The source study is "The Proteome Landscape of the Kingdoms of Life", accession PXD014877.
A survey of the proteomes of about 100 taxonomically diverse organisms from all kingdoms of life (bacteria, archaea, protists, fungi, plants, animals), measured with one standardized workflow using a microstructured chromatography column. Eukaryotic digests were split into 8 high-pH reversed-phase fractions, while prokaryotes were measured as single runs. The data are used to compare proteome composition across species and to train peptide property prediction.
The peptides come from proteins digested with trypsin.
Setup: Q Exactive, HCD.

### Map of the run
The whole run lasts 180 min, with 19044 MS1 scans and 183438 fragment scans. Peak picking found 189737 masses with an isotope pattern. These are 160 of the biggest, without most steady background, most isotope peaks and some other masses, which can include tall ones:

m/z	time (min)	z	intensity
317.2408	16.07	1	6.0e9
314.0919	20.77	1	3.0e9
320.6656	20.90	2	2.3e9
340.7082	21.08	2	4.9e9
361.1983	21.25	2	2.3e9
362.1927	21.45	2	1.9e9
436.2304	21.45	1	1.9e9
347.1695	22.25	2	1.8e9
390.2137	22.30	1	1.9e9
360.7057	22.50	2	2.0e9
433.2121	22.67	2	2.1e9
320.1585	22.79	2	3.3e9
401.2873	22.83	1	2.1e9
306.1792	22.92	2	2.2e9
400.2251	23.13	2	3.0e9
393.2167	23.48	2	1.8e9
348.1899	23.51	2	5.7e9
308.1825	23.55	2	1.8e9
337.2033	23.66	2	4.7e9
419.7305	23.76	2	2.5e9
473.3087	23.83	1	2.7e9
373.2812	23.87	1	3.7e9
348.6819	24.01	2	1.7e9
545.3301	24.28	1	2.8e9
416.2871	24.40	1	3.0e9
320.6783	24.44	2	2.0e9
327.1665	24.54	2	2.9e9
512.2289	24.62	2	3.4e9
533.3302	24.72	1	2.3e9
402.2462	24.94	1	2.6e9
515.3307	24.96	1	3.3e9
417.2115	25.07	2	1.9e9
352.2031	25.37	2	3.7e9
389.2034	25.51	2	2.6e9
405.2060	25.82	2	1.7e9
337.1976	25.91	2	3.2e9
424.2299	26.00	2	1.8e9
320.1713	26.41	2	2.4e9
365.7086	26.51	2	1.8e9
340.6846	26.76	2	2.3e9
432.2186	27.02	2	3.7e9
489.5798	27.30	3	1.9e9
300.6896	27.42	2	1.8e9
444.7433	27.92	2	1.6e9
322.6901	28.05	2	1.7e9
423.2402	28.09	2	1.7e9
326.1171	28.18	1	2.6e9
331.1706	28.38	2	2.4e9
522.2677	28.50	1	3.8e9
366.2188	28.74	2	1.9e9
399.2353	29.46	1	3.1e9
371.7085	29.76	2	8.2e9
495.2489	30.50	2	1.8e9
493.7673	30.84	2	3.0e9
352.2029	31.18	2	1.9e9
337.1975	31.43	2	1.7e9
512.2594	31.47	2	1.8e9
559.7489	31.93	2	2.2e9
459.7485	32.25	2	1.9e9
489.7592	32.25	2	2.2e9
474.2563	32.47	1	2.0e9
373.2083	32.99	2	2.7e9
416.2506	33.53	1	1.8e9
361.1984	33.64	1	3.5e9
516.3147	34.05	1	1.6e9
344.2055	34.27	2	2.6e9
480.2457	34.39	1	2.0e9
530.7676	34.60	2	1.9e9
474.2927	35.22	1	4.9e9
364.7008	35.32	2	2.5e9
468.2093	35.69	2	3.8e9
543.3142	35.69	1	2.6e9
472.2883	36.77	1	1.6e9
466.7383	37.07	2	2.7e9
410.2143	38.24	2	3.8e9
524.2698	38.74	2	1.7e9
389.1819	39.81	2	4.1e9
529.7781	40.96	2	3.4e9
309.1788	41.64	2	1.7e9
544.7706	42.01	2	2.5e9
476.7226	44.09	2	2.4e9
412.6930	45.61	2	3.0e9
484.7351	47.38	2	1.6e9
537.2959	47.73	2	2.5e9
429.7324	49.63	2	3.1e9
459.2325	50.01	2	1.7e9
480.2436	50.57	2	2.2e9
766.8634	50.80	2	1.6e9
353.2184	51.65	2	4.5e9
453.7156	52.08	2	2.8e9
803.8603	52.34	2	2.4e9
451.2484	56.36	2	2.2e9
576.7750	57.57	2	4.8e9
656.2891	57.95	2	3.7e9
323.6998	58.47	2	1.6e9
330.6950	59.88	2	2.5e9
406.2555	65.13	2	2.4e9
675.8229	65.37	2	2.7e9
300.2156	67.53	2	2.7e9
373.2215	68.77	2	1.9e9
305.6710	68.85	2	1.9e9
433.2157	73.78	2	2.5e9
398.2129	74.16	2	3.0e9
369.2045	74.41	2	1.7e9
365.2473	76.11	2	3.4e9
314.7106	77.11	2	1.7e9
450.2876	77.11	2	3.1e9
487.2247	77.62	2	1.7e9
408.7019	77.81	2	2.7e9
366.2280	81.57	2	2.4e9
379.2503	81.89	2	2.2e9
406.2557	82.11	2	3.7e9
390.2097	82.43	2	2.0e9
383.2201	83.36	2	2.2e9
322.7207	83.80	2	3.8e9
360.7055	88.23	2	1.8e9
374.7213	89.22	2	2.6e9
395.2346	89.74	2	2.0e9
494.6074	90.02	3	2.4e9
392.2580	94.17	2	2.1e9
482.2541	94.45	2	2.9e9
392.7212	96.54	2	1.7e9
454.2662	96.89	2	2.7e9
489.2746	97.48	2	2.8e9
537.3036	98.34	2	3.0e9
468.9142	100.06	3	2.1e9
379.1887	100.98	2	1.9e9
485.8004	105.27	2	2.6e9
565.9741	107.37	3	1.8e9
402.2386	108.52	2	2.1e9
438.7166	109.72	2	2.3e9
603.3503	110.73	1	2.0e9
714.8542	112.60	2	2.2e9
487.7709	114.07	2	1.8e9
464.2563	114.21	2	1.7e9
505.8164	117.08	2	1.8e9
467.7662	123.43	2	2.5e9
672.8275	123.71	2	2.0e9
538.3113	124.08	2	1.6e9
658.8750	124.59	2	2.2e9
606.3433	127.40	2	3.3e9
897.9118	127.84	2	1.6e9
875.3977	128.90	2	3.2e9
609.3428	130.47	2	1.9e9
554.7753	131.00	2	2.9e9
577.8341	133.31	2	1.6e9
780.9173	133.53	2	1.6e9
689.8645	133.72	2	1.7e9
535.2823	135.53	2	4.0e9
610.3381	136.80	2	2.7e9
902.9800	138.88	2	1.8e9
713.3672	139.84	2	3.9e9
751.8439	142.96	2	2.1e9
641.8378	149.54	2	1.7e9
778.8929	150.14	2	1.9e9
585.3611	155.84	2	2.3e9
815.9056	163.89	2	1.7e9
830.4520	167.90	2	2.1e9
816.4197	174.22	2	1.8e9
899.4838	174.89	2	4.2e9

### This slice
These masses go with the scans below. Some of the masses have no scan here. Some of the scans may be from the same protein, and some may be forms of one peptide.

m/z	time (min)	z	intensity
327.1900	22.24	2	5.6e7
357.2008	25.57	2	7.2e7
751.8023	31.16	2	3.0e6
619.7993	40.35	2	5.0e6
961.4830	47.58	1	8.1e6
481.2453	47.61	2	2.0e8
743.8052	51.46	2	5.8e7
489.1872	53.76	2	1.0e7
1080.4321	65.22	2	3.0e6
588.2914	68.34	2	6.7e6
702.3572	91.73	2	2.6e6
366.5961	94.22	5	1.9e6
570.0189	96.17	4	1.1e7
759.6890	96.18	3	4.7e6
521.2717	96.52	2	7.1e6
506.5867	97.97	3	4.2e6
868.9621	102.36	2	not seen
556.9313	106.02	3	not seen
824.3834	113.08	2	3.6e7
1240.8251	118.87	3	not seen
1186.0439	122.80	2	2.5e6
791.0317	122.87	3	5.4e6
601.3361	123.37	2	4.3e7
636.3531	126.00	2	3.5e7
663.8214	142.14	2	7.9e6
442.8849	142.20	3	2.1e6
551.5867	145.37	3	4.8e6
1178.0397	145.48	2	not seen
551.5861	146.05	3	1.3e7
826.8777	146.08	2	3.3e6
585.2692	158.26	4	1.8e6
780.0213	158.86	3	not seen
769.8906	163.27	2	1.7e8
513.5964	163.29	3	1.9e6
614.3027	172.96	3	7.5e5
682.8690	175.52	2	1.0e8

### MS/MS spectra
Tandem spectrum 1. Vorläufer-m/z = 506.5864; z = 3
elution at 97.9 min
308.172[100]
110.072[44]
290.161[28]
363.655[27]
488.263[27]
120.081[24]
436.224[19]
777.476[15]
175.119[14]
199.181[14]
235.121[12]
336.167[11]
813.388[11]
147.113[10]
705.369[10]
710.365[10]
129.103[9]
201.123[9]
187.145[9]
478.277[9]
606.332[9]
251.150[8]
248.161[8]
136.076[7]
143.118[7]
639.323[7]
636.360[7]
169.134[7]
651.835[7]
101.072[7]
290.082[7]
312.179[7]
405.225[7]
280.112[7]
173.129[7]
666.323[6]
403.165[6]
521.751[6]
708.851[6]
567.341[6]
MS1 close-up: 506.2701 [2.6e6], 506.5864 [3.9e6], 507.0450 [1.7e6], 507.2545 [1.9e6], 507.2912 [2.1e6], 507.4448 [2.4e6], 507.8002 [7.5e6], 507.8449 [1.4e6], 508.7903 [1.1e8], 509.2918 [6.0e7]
Peak annotations:
immonium H	110.07
y4	436.22
y1	147.11
y1-H2O	129.10
y6	606.33
y2	248.16
Peptide candidates:
  NMLHVTDTGIGMTK - very likely

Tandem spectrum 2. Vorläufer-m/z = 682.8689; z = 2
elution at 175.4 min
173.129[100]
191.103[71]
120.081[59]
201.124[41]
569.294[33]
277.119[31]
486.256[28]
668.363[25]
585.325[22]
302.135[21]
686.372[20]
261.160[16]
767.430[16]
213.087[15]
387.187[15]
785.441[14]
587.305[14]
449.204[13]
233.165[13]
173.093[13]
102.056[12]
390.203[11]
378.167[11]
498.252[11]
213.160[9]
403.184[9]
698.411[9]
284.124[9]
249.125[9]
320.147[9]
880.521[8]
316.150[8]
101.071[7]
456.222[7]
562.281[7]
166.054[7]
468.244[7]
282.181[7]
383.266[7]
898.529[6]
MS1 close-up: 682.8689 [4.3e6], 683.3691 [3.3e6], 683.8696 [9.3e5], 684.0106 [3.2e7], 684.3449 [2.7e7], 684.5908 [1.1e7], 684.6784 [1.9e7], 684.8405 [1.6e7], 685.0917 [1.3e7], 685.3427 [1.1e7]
Peak annotations:
a2	173.13
y2	191.10
immonium F	120.08
b2	201.12
b6-H2O	569.29
internal-FE	277.12
b7-H2O	668.36
y3-H2O	302.14
b7	686.37
internal-LF	261.16
b8-H2O	767.43
internal-SDLA	387.19
b8	785.44
b6	587.31
y4-H2O	449.20
internal-LF-CO	233.17
y2-H2O	173.09
immonium E	102.06
internal-LFE	390.20
internal-FET	378.17
b5-H2O	498.25
internal-VL	213.16
b4	403.18
internal-FE-CO	249.13
y3	320.15
b9-H2O	880.52
internal-SDL	316.15
internal-LAVV	383.27
b9	898.53
Peptide candidates:
  TVSDLAVVLFETA - near certain

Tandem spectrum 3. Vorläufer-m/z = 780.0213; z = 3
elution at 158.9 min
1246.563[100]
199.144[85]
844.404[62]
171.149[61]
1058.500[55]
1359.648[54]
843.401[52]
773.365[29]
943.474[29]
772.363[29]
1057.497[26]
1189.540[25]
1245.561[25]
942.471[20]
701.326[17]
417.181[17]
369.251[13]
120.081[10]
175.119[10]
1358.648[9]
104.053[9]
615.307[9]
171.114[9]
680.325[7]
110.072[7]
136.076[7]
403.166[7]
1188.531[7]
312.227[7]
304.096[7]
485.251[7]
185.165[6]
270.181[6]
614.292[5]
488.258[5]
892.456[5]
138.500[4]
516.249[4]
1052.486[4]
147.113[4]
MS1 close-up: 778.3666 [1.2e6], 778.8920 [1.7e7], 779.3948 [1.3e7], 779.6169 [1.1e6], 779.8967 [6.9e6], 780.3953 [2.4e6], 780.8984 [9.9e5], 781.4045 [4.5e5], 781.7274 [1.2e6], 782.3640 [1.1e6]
Peak annotations: nothing assigned
Peptide candidates: unassigned

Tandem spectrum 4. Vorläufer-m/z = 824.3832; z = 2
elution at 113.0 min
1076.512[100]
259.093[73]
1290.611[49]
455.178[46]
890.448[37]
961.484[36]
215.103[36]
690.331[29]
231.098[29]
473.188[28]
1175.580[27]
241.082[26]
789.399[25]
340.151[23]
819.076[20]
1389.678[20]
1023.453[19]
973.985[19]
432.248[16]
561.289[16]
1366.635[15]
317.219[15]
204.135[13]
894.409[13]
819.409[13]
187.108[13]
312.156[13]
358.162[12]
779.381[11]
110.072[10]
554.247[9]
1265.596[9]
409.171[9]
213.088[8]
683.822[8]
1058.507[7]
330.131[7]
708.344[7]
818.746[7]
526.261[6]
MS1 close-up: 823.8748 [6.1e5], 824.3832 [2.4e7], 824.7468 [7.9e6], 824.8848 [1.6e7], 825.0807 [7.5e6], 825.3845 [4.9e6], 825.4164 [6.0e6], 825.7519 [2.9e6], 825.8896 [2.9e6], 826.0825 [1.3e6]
Peak annotations:
y10	1076.51
b2	259.09
y12	1290.61
b4-H2O	455.18
y8	890.45
y9	961.48
internal-VD	215.10
y6	690.33
a2	231.10
b4	473.19
y11	1175.58
b2-H2O	241.08
y7	789.40
b3-H2O	340.15
y13	1389.68
y4	432.25
y5	561.29
y3	317.22
y2	204.14
y2-NH3	187.11
b3	358.16
b5-H2O	554.25
y10-H2O	1058.51
internal-DVD	330.13
Peptide candidates:
  EEVDVDATVEEDLGK - near certain

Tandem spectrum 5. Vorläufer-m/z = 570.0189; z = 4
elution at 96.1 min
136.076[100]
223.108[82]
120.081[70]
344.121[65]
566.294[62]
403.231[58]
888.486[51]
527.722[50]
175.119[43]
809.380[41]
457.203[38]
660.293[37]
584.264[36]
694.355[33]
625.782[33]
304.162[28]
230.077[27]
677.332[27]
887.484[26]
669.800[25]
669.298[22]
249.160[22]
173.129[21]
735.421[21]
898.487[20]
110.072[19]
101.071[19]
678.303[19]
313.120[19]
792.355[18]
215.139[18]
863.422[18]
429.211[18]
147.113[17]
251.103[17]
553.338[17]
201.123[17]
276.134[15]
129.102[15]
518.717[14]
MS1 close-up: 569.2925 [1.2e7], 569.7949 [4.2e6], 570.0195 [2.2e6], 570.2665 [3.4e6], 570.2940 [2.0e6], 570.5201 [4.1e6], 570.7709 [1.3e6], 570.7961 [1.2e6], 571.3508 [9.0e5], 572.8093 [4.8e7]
Peak annotations:
immonium Y	136.08
immonium F	120.08
y4	566.29
y3	403.23
b9^2+	527.72
y1	175.12
y6	809.38
b10^2+	584.26
y5	694.36
b11-H2O^2+	625.78
y2	304.16
y5-NH3	677.33
b12-H2O^2+ 13C	669.80
b12-H2O^2+	669.30
internal-SL-CO	173.13
immonium H	110.07
immonium Q	101.07
b12^2+	678.30
b14^2+	792.36
internal-LT	215.14
internal-SL	201.12
b2	276.13
b9-H2O^2+	518.72
Peptide candidates:
  FQSSHHESNLTSLDQYVER - near certain

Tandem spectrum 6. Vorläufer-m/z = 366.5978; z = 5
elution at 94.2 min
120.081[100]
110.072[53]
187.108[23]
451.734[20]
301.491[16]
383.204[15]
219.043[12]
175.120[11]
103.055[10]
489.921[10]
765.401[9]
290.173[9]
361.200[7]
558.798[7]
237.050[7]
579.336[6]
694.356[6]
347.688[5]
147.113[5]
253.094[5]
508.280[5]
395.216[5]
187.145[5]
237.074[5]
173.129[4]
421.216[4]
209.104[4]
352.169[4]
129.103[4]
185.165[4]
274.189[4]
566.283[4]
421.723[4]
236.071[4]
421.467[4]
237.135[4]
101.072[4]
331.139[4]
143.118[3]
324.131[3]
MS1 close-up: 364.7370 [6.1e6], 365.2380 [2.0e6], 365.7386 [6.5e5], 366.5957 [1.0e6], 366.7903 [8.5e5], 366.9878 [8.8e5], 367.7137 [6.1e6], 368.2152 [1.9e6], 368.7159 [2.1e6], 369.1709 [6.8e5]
Peak annotations:
b2	187.11
y6^2+	383.20
y1	175.12
y6	765.40
y5	694.36
y5^2+	347.69
Peptide candidates:
  SVTIKISGDYAYGWLR - likely

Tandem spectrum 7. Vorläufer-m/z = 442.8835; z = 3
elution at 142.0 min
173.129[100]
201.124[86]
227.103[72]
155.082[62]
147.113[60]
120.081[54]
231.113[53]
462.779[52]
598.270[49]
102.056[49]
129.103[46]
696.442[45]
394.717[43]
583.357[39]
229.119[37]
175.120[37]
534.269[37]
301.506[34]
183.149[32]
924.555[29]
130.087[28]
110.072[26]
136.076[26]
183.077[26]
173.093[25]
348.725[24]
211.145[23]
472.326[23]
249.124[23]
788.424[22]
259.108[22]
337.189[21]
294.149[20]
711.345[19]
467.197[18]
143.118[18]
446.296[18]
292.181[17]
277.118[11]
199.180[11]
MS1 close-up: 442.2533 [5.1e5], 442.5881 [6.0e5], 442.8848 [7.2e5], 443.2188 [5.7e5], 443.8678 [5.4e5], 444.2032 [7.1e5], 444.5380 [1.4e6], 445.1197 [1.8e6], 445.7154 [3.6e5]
Peak annotations:
y1	147.11
immonium F	120.08
y4	598.27
a1	102.06
y1-H2O	129.10
y4-CH4SO	534.27
y1-NH3	130.09
a2	249.12
b2-H2O	259.11
y2	294.15
y5	711.35
y3-NH3	467.20
b2	277.12
Peptide candidates:
  EFEPLLNW(+3.99)M(+15.99)K - very likely

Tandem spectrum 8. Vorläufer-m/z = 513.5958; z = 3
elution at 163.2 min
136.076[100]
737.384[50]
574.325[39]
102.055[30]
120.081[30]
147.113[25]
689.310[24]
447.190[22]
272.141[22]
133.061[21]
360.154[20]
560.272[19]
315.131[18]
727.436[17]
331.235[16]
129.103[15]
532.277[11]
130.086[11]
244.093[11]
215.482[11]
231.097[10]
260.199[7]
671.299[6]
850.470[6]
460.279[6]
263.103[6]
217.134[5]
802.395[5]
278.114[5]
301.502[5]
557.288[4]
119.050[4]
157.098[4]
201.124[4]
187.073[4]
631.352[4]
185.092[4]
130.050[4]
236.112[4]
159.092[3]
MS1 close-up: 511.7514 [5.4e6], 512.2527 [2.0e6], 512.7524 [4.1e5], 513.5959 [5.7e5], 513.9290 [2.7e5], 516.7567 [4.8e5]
Peak annotations:
immonium Y	136.08
y6	737.38
y5	574.33
immonium E	102.06
immonium F	120.08
y1	147.11
b6	689.31
b4	447.19
internal-PFD	360.15
b5	560.27
internal-NEA	315.13
y3	331.24
y1-H2O	129.10
a5	532.28
y1-NH3	130.09
internal-NE	244.09
y2	260.20
b6-H2O	671.30
y7	850.47
y4	460.28
internal-FD	263.10
b7	802.40
internal-YN	278.11
y5-NH3	557.29
a2	157.10
b2	185.09
Peptide candidates:
  SPFDLELYNEALK - near certain

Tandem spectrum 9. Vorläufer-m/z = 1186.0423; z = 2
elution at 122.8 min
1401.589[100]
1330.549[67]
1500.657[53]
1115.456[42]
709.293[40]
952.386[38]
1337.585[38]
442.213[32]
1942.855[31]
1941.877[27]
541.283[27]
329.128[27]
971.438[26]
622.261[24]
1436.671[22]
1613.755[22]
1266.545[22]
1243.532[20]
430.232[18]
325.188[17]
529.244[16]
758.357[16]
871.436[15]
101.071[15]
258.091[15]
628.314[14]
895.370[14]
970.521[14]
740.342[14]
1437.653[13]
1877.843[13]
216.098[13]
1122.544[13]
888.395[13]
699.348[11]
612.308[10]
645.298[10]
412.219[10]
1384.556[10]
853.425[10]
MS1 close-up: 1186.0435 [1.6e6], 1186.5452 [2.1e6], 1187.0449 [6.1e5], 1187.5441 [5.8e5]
Peak annotations:
y12	1401.59
y11	1330.55
y13	1500.66
y9	1115.46
y6	709.29
y8	952.39
y12-CH4SO	1337.59
internal-PC(+57.02)AL	442.21
y17	1941.88
internal-PC(+57.02)ALV	541.28
internal-PC(+57.02)A	329.13
y17^2+	971.44
y5	622.26
y14	1613.76
y11-CH4SO	1266.55
y10	1243.53
b4	430.23
b3-H2O	325.19
b7	758.36
b8	871.44
immonium Q	101.07
internal-PC(+57.02)	258.09
y7	895.37
b9	970.52
b7-H2O	740.34
internal-QS	216.10
y8-CH4SO	888.40
y6-CH4SO	645.30
b4-H2O	412.22
y12-NH3	1384.56
b8-H2O	853.43
Peptide candidates:
  LTQSPC(+57.02)ALVASQYGWSGNM(+15.99)ER - near certain

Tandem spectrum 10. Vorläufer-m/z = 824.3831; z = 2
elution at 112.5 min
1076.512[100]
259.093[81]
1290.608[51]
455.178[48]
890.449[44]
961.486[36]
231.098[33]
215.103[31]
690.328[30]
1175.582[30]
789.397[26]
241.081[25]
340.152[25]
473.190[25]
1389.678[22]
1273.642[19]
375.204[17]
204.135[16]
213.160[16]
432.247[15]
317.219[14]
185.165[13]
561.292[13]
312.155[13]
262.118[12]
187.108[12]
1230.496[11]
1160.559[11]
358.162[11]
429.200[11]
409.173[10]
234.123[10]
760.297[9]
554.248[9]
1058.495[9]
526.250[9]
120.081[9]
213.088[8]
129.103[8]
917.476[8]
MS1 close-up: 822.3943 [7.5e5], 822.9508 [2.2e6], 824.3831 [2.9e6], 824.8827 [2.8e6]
The same precursor as scan 4. The peaks in common include that scan's y6, y7, y8, y9, y10, y11, y12 and y13.
Peak annotations:
y10	1076.51
b2	259.09
y12	1290.61
b4-H2O	455.18
y8	890.45
y9	961.49
a2	231.10
internal-VD	215.10
y6	690.33
y11	1175.58
y7	789.40
b2-H2O	241.08
b3-H2O	340.15
b4	473.19
y13	1389.68
y2	204.14
y4	432.25
y3	317.22
y5	561.29
y2-NH3	187.11
b3	358.16
internal-VDVD	429.20
b5-H2O	554.25
y10-H2O	1058.50
y1-H2O	129.10
Peptide candidates:
  EEVDVDATVEEDLGK - near certain

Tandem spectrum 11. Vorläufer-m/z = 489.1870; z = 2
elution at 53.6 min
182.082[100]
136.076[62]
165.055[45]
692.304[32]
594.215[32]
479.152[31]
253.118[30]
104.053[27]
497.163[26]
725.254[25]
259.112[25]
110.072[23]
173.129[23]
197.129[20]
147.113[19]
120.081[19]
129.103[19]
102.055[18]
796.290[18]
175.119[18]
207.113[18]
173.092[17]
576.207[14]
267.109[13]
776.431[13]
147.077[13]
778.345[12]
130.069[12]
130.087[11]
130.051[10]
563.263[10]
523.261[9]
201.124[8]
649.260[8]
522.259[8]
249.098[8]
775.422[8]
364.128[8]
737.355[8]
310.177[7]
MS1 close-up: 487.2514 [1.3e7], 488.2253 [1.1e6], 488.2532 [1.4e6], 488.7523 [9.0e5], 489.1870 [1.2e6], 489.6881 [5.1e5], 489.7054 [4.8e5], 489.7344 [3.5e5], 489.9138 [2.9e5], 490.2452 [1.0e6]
Peak annotations:
y1	182.08
immonium Y	136.08
b5	594.22
b4-H2O	479.15
y2	253.12
immonium M	104.05
b4	497.16
b6	725.25
immonium H	110.07
a1	102.06
b7	796.29
b5-H2O	576.21
b2	267.11
b2-H2O	249.10
b3-H2O	364.13
Peptide candidates:
  EHDDPMAY - near certain

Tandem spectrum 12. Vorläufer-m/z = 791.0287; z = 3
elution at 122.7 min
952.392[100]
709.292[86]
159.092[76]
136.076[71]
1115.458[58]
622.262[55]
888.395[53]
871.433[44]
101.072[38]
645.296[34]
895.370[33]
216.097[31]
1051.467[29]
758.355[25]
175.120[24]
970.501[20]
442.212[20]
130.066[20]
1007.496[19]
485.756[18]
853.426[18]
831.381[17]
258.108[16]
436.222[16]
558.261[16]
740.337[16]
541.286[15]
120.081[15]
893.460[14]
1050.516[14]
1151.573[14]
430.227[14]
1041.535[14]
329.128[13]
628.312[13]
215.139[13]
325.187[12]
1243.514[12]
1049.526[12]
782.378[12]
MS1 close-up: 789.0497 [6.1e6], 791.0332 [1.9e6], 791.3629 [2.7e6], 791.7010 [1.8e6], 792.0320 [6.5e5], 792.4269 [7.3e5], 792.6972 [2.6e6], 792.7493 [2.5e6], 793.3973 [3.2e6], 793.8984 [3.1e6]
Same neutral mass as scan 9, at another charge and at about the same time. The peaks in common include scan 9's b8, b9, y5, y6, y7, y8, y9 and y10.
Peak annotations:
y8	952.39
y6	709.29
immonium W	159.09
immonium Y	136.08
y9	1115.46
y5	622.26
y8-CH4SO	888.40
b8	871.43
immonium Q	101.07
y6-CH4SO	645.30
y7	895.37
internal-QS	216.10
b7	758.36
y1	175.12
b9	970.50
internal-PC(+57.02)AL	442.21
b8-H2O	853.43
y5-CH4SO	558.26
b7-H2O	740.34
b4	430.23
b10	1041.54
internal-PC(+57.02)A	329.13
b2	215.14
b3-H2O	325.19
y10	1243.51
Peptide candidates:
  LTQSPC(+57.02)ALVASQYGWSGNM(+15.99)ER - near certain

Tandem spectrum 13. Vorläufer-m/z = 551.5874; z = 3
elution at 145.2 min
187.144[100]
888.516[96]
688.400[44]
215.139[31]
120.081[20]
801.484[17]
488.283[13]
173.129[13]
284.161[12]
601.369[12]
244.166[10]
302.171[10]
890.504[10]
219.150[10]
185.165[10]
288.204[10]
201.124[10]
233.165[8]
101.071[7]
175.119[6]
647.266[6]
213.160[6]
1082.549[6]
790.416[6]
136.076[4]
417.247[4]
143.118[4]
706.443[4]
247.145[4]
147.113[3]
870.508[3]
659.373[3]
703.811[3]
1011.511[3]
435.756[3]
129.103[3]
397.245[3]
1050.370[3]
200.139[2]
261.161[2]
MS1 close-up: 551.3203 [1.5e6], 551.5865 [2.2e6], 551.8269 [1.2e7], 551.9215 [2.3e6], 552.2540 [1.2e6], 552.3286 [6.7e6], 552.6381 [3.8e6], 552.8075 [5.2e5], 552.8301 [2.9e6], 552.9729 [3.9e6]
Peak annotations:
immonium F	120.08
y2	244.17
a2	219.15
y10^2+	647.27
b2	247.15
y1	147.11
y11^2+	703.81
y1-H2O	129.10
Peptide candidates:
  VFITDDFH(+57.02)DMMPK - long shot
  VFITDDFHDMM(+57.02)PK - long shot
  VFITDDFHDM(+57.02)MPK - long shot

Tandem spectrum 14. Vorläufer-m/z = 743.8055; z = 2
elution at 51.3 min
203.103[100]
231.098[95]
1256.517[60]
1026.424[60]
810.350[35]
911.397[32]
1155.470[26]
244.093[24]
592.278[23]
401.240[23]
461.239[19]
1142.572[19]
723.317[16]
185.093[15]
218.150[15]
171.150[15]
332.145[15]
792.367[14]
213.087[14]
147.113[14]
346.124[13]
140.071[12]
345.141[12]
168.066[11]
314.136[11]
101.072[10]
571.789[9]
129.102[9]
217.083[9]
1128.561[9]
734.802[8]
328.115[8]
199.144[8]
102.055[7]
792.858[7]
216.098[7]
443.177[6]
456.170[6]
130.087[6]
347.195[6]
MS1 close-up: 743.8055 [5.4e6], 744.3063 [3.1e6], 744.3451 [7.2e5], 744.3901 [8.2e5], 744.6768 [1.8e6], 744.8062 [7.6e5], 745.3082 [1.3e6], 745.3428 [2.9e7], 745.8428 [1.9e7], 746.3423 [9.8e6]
Peak annotations:
a2	203.10
b2	231.10
y11	1256.52
y9	1026.42
y7	810.35
y8	911.40
y10	1155.47
internal-NE	244.09
y5	592.28
y4	461.24
y6	723.32
y2	218.15
b3	332.15
b2-H2O	213.09
y1	147.11
internal-TED	346.12
b3-H2O	314.14
y1-H2O	129.10
internal-DT	217.08
prec-H2O^2+	734.80
internal-TED-H2O	328.12
immonium E	102.06
internal-NE-CO	216.10
b4-H2O	443.18
y1-NH3	130.09
y3	347.20
Peptide candidates:
  TETEDTSMMNEAK - near certain

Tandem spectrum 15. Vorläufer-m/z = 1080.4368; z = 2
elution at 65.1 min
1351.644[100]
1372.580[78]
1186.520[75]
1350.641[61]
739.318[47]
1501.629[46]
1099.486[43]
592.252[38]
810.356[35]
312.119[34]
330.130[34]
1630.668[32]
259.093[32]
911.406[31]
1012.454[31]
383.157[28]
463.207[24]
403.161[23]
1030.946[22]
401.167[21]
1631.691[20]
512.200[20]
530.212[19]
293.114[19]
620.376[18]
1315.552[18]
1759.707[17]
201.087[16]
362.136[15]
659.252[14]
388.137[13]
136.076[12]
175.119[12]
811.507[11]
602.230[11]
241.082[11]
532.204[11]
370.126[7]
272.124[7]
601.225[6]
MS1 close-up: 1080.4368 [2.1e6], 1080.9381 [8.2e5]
Peak annotations:
y12	1372.58
y10	1186.52
y5	739.32
y13	1501.63
y9	1099.49
y4	592.25
y6	810.36
b3-H2O	312.12
b3	330.13
y14	1630.67
b2	259.09
y7	911.41
y8	1012.45
b4-H2O	383.16
y3	463.21
b4	401.17
b5-H2O	512.20
b5	530.21
y11	1315.55
y15	1759.71
internal-EA	201.09
b6	659.25
internal-EEE	388.14
y1	175.12
b2-H2O	241.08
internal-EEE-H2O	370.13
internal-EAA	272.12
Peptide candidates:
  EEAAEEEGESSTTAFEC(+57.02)QR - near certain

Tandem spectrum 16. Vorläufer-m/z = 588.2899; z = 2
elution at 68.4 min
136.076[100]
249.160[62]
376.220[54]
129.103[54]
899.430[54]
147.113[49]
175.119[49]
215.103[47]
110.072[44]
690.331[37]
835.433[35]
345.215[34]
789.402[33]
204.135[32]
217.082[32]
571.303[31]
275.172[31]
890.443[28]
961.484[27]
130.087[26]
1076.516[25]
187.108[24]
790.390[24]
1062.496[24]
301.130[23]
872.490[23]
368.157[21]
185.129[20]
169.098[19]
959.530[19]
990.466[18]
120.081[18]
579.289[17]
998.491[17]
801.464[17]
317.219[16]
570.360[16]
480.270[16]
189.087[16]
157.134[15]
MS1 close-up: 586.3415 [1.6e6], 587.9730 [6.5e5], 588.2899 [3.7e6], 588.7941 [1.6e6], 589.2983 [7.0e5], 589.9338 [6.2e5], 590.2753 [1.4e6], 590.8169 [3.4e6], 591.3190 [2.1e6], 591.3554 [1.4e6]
Compared with scan 10, the neutral mass is about 472.19 Da lighter. Recurring here: that scan's y2, y3, y6, y7, y8, y9 and y10.
Peak annotations:
y1-H2O	129.10
y1	147.11
b2	215.10
y6	690.33
y7	789.40
y2	204.14
y8	890.44
y9	961.48
y1-NH3	130.09
y10	1076.52
a2	187.11
prec-H2O^2+	579.29
y3	317.22
Peptide candidates:
  VDATVEEDLGK - very likely

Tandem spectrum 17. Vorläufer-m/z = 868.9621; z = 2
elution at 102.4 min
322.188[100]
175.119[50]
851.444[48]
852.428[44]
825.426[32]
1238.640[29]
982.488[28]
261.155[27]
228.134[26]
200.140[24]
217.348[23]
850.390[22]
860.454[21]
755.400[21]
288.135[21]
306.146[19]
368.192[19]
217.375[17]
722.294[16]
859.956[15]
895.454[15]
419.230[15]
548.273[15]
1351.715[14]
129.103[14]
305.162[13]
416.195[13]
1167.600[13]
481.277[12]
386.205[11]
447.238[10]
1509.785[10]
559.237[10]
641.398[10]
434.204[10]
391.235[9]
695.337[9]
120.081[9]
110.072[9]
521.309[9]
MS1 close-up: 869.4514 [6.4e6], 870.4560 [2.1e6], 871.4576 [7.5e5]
Peak annotations:
y11	1238.64
y9	982.49
y2	261.16
b2	228.13
a2	200.14
prec-NH3^2+	860.45
y14^2+	755.40
b4-H2O	368.19
prec-H2O^2+	859.96
y8	895.45
y12	1351.72
y1-H2O	129.10
y10	1167.60
b5-H2O	481.28
b4	386.21
y14	1509.79
immonium F	120.08
y4	521.31
Peptide candidates:
  NLGTIAK(+57.02)SGTSEFLNK - very likely

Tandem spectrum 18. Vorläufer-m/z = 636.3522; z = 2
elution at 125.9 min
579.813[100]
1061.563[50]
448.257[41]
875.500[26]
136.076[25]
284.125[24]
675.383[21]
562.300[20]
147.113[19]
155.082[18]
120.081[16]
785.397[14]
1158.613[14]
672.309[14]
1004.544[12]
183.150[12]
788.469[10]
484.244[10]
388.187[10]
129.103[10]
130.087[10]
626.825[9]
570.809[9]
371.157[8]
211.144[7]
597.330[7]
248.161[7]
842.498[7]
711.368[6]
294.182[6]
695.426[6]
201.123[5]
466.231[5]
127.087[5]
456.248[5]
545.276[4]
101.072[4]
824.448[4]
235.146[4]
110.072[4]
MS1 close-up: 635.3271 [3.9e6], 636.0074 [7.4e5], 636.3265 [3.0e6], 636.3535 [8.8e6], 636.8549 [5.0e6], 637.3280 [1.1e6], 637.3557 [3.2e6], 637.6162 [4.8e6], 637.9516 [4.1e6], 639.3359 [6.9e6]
Peak annotations:
y11^2+	579.81
y10	1061.56
y4	448.26
y8	875.50
internal-PGE	284.13
y6	675.38
y5	562.30
y1	147.11
internal-PG	155.08
immonium F	120.08
y11	1158.61
y9	1004.54
a2	183.15
y7	788.47
b5	484.24
y1-H2O	129.10
y1-NH3	130.09
y11-H2O^2+	570.81
internal-PGES	371.16
b2	211.14
b6	597.33
y2	294.18
internal-SL	201.12
b5-H2O	466.23
internal-PG-CO	127.09
a5	456.25
y5-NH3	545.28
b8	824.45
Peptide candidates:
  IPGESLINPGFK - near certain

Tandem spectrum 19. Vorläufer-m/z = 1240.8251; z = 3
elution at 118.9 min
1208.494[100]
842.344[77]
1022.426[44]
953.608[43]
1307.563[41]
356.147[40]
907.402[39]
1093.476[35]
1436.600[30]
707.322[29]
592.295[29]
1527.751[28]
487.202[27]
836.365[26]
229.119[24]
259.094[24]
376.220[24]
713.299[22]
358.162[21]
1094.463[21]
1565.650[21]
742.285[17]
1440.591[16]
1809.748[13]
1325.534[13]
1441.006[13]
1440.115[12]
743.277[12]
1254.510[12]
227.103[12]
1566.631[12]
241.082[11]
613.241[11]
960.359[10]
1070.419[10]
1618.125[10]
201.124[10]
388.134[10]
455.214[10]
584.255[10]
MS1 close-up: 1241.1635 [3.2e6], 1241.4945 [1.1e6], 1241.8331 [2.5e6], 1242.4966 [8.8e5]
Peak annotations:
y11	1208.49
b7	842.34
y9	1022.43
y12	1307.56
internal-EEP	356.15
y8	907.40
y10	1093.48
y13	1436.60
y6	707.32
y5	592.30
b4	487.20
y7	836.37
b2	229.12
internal-EE	259.09
y3	376.22
b6	713.30
b3	358.16
y14	1565.65
b12	1325.53
b11	1254.51
internal-EP	227.10
internal-EE-H2O	241.08
a2	201.12
internal-EEE	388.13
b5	584.26
Peptide candidates:
  VEEEPEEPEDAAEEAEQDEEEVDADAEDSETQK - near certain

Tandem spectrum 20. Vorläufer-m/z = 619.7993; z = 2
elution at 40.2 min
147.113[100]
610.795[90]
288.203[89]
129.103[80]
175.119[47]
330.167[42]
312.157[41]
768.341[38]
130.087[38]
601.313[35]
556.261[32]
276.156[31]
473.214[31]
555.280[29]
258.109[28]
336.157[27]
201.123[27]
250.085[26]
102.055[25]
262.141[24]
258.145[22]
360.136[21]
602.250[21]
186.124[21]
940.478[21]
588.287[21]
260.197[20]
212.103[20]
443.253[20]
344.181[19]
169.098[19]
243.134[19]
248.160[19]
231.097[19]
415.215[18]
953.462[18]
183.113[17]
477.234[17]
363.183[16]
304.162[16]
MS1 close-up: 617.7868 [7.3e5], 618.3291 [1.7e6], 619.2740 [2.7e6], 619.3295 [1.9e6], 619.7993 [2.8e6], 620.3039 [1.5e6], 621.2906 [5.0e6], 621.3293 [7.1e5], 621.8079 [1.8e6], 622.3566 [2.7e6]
Peak annotations:
y1	147.11
prec-H2O^2+	610.80
y1-H2O	129.10
y6	768.34
y1-NH3	130.09
y2	276.16
y9^2+	555.28
a1	102.06
a3	258.15
y7	953.46
y7^2+	477.23
Peptide candidates:
  EGVK(+57.02)FEESEK - likely

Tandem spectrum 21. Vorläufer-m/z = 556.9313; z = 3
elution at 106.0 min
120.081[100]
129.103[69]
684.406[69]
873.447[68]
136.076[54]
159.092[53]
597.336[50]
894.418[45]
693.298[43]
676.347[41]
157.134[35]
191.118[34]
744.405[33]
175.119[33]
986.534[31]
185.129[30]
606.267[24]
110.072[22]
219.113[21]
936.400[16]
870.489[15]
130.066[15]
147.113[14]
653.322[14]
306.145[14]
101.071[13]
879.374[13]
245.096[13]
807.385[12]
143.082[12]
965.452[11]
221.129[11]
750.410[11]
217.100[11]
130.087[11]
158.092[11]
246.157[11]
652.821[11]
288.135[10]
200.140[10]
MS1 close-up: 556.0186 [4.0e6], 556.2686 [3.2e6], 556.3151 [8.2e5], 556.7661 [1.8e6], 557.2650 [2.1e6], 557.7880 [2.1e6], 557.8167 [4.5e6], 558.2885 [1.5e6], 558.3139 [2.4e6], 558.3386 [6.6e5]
Peak annotations:
immonium Y	136.08
immonium W	159.09
y6	693.30
a2	157.13
y1	175.12
b2	185.13
y5	606.27
y8	936.40
immonium Q	101.07
y7	879.37
y1-NH3	158.09
Peptide candidates:
  ALVASQYGWSGNMER - very likely

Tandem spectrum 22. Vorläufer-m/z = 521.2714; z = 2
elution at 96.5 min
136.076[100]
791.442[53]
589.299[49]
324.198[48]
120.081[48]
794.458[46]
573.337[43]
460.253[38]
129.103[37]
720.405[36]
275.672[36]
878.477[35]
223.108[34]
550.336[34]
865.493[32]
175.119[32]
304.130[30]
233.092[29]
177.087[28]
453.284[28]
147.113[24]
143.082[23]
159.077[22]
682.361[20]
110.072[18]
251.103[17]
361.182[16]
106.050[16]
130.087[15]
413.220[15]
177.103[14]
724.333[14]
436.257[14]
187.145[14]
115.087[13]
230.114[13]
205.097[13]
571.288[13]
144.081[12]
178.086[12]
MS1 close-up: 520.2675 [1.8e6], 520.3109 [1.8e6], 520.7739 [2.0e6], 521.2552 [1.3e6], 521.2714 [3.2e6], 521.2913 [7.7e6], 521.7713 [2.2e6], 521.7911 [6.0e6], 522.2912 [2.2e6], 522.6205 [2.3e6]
Peak annotations:
immonium Y	136.08
y7	791.44
immonium F	120.08
y5	573.34
y4	460.25
y6	720.41
y8	878.48
a2	223.11
y1	175.12
b3-H2O	304.13
b2-H2O	233.09
internal-SA	159.08
b2	251.10
y3	361.18
Peptide candidates:
  YSAFLVADR - near certain

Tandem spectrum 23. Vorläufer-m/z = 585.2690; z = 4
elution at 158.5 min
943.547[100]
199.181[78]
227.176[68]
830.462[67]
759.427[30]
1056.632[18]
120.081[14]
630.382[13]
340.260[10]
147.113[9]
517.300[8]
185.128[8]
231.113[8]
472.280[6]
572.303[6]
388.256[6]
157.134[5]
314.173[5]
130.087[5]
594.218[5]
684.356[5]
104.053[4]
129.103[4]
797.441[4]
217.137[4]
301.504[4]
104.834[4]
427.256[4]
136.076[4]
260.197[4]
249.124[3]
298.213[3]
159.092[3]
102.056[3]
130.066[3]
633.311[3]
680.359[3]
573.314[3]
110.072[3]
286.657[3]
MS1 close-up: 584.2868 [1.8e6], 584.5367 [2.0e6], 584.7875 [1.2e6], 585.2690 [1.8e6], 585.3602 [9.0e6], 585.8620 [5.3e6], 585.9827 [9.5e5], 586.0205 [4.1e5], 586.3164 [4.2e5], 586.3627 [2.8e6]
Peak annotations:
immonium F	120.08
y1	147.11
y1-NH3	130.09
b5	594.22
immonium M	104.05
y1-H2O	129.10
immonium Y	136.08
a1	102.06
y11^2+	633.31
y6	680.36
immonium H	110.07
Peptide candidates:
  EHDDPMAYIHFTAEGEVTFK at M+1 - toss-up

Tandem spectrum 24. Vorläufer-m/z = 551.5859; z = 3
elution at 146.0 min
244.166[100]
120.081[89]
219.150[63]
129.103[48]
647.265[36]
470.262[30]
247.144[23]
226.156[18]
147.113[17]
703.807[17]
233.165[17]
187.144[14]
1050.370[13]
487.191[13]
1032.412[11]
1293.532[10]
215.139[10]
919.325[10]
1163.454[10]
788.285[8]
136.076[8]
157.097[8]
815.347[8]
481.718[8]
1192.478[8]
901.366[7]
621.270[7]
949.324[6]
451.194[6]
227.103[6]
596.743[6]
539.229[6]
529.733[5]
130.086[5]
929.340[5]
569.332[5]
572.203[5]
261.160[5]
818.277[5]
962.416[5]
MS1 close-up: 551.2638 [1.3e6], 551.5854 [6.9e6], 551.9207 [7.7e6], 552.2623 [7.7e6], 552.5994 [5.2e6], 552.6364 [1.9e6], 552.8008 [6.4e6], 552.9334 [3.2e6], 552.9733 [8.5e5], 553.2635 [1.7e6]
Peak annotations:
y2	244.17
immonium F	120.08
a2	219.15
y1-H2O	129.10
y10^2+	647.27
b2	247.14
y2-H2O	226.16
y1	147.11
y11^2+	703.81
internal-FI-CO	233.17
internal-IT-CO	187.14
y10	1293.53
internal-IT	215.14
y6	815.35
y7^2+	481.72
y9	1192.48
y5	621.27
y9^2+	596.74
y8^2+	539.23
y1-NH3	130.09
internal-FI	261.16
y7	962.42
Peptide candidates:
  VFITDDFH(+57.02)DMMPK - very likely

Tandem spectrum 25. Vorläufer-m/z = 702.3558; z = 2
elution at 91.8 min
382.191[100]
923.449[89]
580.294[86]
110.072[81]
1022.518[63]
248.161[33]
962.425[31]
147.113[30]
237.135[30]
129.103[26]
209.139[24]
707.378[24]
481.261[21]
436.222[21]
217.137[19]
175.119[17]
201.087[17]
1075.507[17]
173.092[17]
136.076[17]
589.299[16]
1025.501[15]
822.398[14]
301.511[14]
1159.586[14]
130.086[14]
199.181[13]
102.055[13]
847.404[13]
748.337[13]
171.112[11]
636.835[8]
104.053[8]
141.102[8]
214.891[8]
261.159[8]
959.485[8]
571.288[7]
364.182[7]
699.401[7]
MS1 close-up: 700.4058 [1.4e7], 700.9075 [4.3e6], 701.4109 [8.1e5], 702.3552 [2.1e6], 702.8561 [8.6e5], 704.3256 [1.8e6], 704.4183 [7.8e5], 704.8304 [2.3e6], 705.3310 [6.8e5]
Relative to scan 1, this peptide measures about 114.04 Da lighter. Shared peaks include scan 1's y1, y2 and y4.
Peak annotations:
b3	382.19
y9	923.45
y11^2+	580.29
immonium H	110.07
y10	1022.52
y2	248.16
y1	147.11
internal-HV	237.14
y1-H2O	129.10
internal-HV-CO	209.14
y7	707.38
b4	481.26
y4	436.22
a2	217.14
y6-NH3	589.30
b10	1025.50
y8	822.40
y11	1159.59
y1-NH3	130.09
internal-GI	171.11
y12^2+	636.84
immonium M	104.05
y11-H2O^2+	571.29
b3-H2O	364.18
Peptide candidates:
  MLHVTDTGIGMTK - near certain

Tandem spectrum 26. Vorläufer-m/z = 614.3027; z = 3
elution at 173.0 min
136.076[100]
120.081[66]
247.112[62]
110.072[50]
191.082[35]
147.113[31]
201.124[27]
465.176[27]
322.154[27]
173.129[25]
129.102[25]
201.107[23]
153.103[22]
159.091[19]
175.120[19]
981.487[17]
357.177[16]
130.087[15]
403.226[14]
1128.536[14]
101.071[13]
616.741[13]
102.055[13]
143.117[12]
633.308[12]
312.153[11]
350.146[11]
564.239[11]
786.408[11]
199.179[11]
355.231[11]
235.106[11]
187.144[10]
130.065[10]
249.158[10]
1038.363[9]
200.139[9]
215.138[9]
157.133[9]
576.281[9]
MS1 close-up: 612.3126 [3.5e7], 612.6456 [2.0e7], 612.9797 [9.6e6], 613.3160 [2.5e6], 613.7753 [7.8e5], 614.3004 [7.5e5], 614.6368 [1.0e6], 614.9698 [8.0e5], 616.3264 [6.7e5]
Peak annotations:
immonium Y	136.08
immonium F	120.08
immonium H	110.07
y1	147.11
internal-VT	201.12
internal-VT-CO	173.13
y1-H2O	129.10
a2	201.11
y9	981.49
b6^2+	357.18
y1-NH3	130.09
y10	1128.54
immonium E	102.06
y11^2+	633.31
internal-AY	235.11
b5	576.28
Peptide candidates:
  PMAYIHFTAEGEVTFK - toss-up

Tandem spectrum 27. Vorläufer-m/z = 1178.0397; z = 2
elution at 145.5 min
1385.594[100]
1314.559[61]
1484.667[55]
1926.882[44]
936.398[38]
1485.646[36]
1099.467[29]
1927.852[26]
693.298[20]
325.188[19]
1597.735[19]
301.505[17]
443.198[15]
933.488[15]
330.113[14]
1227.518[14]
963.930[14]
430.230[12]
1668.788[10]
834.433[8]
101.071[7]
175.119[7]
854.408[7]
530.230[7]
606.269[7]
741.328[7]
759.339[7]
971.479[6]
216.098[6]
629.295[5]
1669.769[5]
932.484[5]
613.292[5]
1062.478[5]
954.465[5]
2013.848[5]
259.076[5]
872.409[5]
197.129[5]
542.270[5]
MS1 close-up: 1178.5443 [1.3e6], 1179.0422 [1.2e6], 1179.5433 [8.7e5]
Compared with scan 12, this peptide measures about 16.00 Da lighter. Shared peaks include scan 12's b4 and y1. Moved by the same mass: that scan's y5 to 606.27, y6 to 693.30, y8 to 936.40, y9 to 1099.47, y10 to 1227.52.
Peak annotations:
y12	1385.59
y11	1314.56
y13	1484.67
y8	936.40
y9	1099.47
y6	693.30
b3-H2O	325.19
y14	1597.74
y10	1227.52
b4	430.23
y15	1668.79
immonium Q	101.07
y1	175.12
b8-NH3	854.41
y5	606.27
b7-NH3	741.33
internal-QS	216.10
y19-NH3^2+	1062.48
b2-H2O	197.13
Peptide candidates:
  LTQSPC(+57.02)ALVASQYGWSGNMER - very likely

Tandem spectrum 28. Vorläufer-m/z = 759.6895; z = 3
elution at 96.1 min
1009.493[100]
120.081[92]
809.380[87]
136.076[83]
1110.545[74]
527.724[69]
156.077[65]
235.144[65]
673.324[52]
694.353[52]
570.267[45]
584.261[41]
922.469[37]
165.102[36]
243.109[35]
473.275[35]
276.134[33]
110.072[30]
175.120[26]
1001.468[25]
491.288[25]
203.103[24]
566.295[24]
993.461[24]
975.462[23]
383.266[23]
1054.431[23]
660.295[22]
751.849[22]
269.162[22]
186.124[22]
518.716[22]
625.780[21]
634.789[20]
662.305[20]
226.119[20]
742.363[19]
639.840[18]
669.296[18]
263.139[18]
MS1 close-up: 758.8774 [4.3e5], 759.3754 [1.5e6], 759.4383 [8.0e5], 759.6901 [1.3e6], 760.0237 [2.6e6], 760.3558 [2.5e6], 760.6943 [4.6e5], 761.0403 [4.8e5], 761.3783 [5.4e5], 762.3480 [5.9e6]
Same neutral mass as scan 5, at another charge and at about the same time. Recurring here: that scan's b2, b9^2+, b10^2+, y1, y4, y5 and y6.
Peak annotations:
y8	1009.49
immonium F	120.08
y6	809.38
immonium Y	136.08
y9	1110.55
b9^2+	527.72
internal-YV-CO	235.14
y5	694.35
b10^2+	584.26
y7	922.47
b2	276.13
immonium H	110.07
y1	175.12
y17^2+	1001.47
y4	566.30
b9	1054.43
b9-H2O^2+	518.72
b11-H2O^2+	625.78
b11^2+	634.79
b12-H2O^2+	669.30
internal-YV	263.14
Peptide candidates:
  FQSSHHESNLTSLDQYVER - near certain

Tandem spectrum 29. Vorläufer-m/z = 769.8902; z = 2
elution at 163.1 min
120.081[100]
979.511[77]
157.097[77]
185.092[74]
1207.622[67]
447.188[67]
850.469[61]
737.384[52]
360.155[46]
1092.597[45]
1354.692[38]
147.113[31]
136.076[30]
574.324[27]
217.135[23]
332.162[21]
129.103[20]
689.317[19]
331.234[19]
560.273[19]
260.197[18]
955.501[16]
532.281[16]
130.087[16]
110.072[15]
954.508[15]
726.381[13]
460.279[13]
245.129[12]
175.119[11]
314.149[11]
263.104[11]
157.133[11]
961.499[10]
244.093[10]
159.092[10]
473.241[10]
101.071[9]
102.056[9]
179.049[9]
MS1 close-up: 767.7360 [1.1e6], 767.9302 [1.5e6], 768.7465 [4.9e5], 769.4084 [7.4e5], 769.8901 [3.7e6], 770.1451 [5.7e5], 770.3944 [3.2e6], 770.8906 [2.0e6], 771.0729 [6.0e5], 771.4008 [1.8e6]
Same neutral mass as scan 8, in a different charge state and at about the same time. The peaks in common include scan 8's b6, y1, y2, y3, y4, y5, y6 and y7.
Peak annotations:
immonium F	120.08
y8	979.51
a2	157.10
b2	185.09
y10	1207.62
b4	447.19
y7	850.47
y6	737.38
internal-PFD	360.16
y9	1092.60
y11	1354.69
y1	147.11
immonium Y	136.08
y5	574.32
internal-PF-CO	217.14
b3	332.16
y1-H2O	129.10
b6	689.32
y3	331.23
b5	560.27
y2	260.20
a5	532.28
y1-NH3	130.09
y12^2+	726.38
y4	460.28
internal-PF	245.13
b3-H2O	314.15
internal-FD	263.10
y8-H2O	961.50
internal-NE	244.09
internal-PFDL	473.24
immonium E	102.06
Peptide candidates:
  SPFDLELYNEALK - near certain

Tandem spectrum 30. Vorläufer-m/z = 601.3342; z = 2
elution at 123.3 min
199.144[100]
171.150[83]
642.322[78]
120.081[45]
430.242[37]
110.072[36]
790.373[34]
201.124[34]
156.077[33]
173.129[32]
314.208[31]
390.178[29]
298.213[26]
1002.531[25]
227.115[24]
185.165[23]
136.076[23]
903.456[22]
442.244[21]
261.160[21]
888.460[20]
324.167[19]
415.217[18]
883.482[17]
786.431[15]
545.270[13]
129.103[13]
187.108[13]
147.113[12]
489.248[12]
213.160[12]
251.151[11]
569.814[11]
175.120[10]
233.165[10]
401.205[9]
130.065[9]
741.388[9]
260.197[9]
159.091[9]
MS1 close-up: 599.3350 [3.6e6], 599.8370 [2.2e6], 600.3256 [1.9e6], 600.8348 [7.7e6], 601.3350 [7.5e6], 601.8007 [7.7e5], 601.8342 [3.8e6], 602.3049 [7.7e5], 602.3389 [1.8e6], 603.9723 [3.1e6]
Peak annotations:
y6	642.32
immonium F	120.08
y4	430.24
b2	201.12
a2	173.13
b3	314.21
y8	888.46
y5	545.27
y1	175.12
y7	741.39
Peptide candidates:
  SILFVPN(+0.98)SAPR - near certain

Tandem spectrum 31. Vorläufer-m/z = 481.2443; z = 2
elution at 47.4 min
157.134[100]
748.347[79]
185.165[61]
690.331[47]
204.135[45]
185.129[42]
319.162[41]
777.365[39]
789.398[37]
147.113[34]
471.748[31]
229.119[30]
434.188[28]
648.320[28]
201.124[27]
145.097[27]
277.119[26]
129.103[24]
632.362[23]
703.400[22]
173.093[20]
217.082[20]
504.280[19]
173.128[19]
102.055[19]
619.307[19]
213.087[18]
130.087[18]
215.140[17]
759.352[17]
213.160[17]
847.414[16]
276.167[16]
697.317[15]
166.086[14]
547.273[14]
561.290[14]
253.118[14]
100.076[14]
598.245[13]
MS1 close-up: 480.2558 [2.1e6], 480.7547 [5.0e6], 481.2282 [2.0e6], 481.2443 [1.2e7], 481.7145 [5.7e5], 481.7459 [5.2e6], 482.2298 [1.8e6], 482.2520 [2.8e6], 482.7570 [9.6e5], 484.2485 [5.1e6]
Against scan 16, this peptide measures about 214.09 Da lighter. Recurring here: scan 16's y1, y2, y6 and y7.
Peak annotations:
y6	690.33
y2	204.14
y7	789.40
y1	147.11
a2	145.10
y1-H2O	129.10
b2	173.09
immonium E	102.06
y1-NH3	130.09
y5	561.29
Peptide candidates:
  ATVEEDLGK - near certain

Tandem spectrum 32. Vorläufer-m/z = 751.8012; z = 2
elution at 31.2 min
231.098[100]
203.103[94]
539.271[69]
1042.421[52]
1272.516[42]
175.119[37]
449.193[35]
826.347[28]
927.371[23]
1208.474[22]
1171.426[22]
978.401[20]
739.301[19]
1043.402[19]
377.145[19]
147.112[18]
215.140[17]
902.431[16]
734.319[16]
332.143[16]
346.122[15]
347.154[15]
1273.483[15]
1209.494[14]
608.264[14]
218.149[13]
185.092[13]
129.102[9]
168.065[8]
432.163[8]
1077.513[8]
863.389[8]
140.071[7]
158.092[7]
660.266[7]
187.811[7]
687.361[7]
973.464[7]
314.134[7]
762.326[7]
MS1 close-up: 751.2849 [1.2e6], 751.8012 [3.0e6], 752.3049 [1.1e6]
Against scan 14, this peptide measures about 15.99 Da heavier. Recurring here: that scan's b2, b3, y1 and y2. Moved by the same mass: scan 14's y5 to 608.26, y6 to 739.30, y7 to 826.35, y9 to 1042.42, y11 to 1272.52.
Peak annotations:
b2	231.10
a2	203.10
y9	1042.42
y11	1272.52
y7	826.35
y6	739.30
y1	147.11
b3	332.14
internal-TED	346.12
y5	608.26
y2	218.15
y1-H2O	129.10
y8-CH4SO	863.39
b3-H2O	314.13
Peptide candidates:
  TETEDTSMM(+15.99)NEAK - very likely
  TETEDTSM(+15.99)MNEAK - long shot

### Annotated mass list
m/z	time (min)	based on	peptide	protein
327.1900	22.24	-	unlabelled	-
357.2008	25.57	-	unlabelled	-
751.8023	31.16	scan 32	TETEDTSMM(+15.99)NEAK (site uncertain)	EXOSC9
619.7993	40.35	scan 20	EGVK(+57.02)FEESEK (uncertain)	HSP90B1, if the peptide is right
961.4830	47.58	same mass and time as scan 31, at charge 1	ATVEEDLGK	HSP90B1
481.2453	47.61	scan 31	ATVEEDLGK	HSP90B1
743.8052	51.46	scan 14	TETEDTSMMNEAK	EXOSC9
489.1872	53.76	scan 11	EHDDPMAY	HSP90B1
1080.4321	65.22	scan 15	EEAAEEEGESSTTAFEC(+57.02)QR	EXOSC9
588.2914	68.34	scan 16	VDATVEEDLGK	HSP90B1
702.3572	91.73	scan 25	MLHVTDTGIGMTK	HSP90B1
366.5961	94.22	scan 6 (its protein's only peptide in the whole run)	SVTIKISGDYAYGWLR (uncertain)	prfB, if the peptide is right (rests on one peptide)
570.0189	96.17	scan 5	FQSSHHESNLTSLDQYVER	HSP90B1
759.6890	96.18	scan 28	FQSSHHESNLTSLDQYVER	HSP90B1
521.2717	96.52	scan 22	YSAFLVADR	HSP90B1 (or a close relative)
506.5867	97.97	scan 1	NMLHVTDTGIGMTK	HSP90B1
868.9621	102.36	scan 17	NLGTIAK(+57.02)SGTSEFLNK	HSP90B1
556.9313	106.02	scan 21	ALVASQYGWSGNMER	HSP90B1 (or a close relative)
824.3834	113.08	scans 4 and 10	EEVDVDATVEEDLGK	HSP90B1
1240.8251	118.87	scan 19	VEEEPEEPEDAAEEAEQDEEEVDADAEDSETQK	HSP90B1
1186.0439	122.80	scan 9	LTQSPC(+57.02)ALVASQYGWSGNM(+15.99)ER	HSP90B1
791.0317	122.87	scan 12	LTQSPC(+57.02)ALVASQYGWSGNM(+15.99)ER	HSP90B1
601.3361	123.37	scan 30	SILFVPN(+0.98)SAPR	HSP90B1
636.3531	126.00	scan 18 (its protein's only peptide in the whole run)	IPGESLINPGFK	C9orf142 (rests on one peptide)
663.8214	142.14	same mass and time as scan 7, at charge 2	EFEPLLNW(+3.99)M(+15.99)K	HSP90B1
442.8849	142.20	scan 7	EFEPLLNW(+3.99)M(+15.99)K	HSP90B1
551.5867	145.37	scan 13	VFITDDFH(+57.02)DMMPK (only a guess)	HSP90B1, if the peptide is right
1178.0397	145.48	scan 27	LTQSPC(+57.02)ALVASQYGWSGNMER	HSP90B1
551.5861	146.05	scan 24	VFITDDFH(+57.02)DMMPK	HSP90B1
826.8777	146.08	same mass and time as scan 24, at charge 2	VFITDDFH(+57.02)DMMPK	HSP90B1
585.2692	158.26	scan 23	EHDDPMAYIHFTAEGEVTFK at M+1 (uncertain)	HSP90B1, if the peptide is right
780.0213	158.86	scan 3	unlabelled	-
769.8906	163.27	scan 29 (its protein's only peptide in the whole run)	SPFDLELYNEALK	RPA3 (rests on one peptide)
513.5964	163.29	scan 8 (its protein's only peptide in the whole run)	SPFDLELYNEALK	RPA3 (rests on one peptide)
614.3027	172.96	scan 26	PMAYIHFTAEGEVTFK (uncertain)	HSP90B1, if the peptide is right
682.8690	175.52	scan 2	TVSDLAVVLFETA	HSP90B1

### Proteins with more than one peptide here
- Scans 1, 2, 4, 5, 7, 9, 10, 11, 12, 16, 17, 19, 21, 22, 24, 25, 27, 28, 30 and 31: 16 peptides of Endoplasmin (HSP90B1, P08110). These scans cover residues 22-36, 142-155, 161-176, 199-207, 364-371, 384-394, 415-427, 511-529, 613-622, 639-659, 708-720 and 754-786 of its 795 residues. 2 of the peptides could also come from a close relative. Scans 13, 20, 23 and 26 may belong here too.
- Scans 14, 15 and 32: 2 peptides of Exosome complex component RRP45 (EXOSC9, Q6B7Z6). These scans cover residues 356-387 of its 440 residues.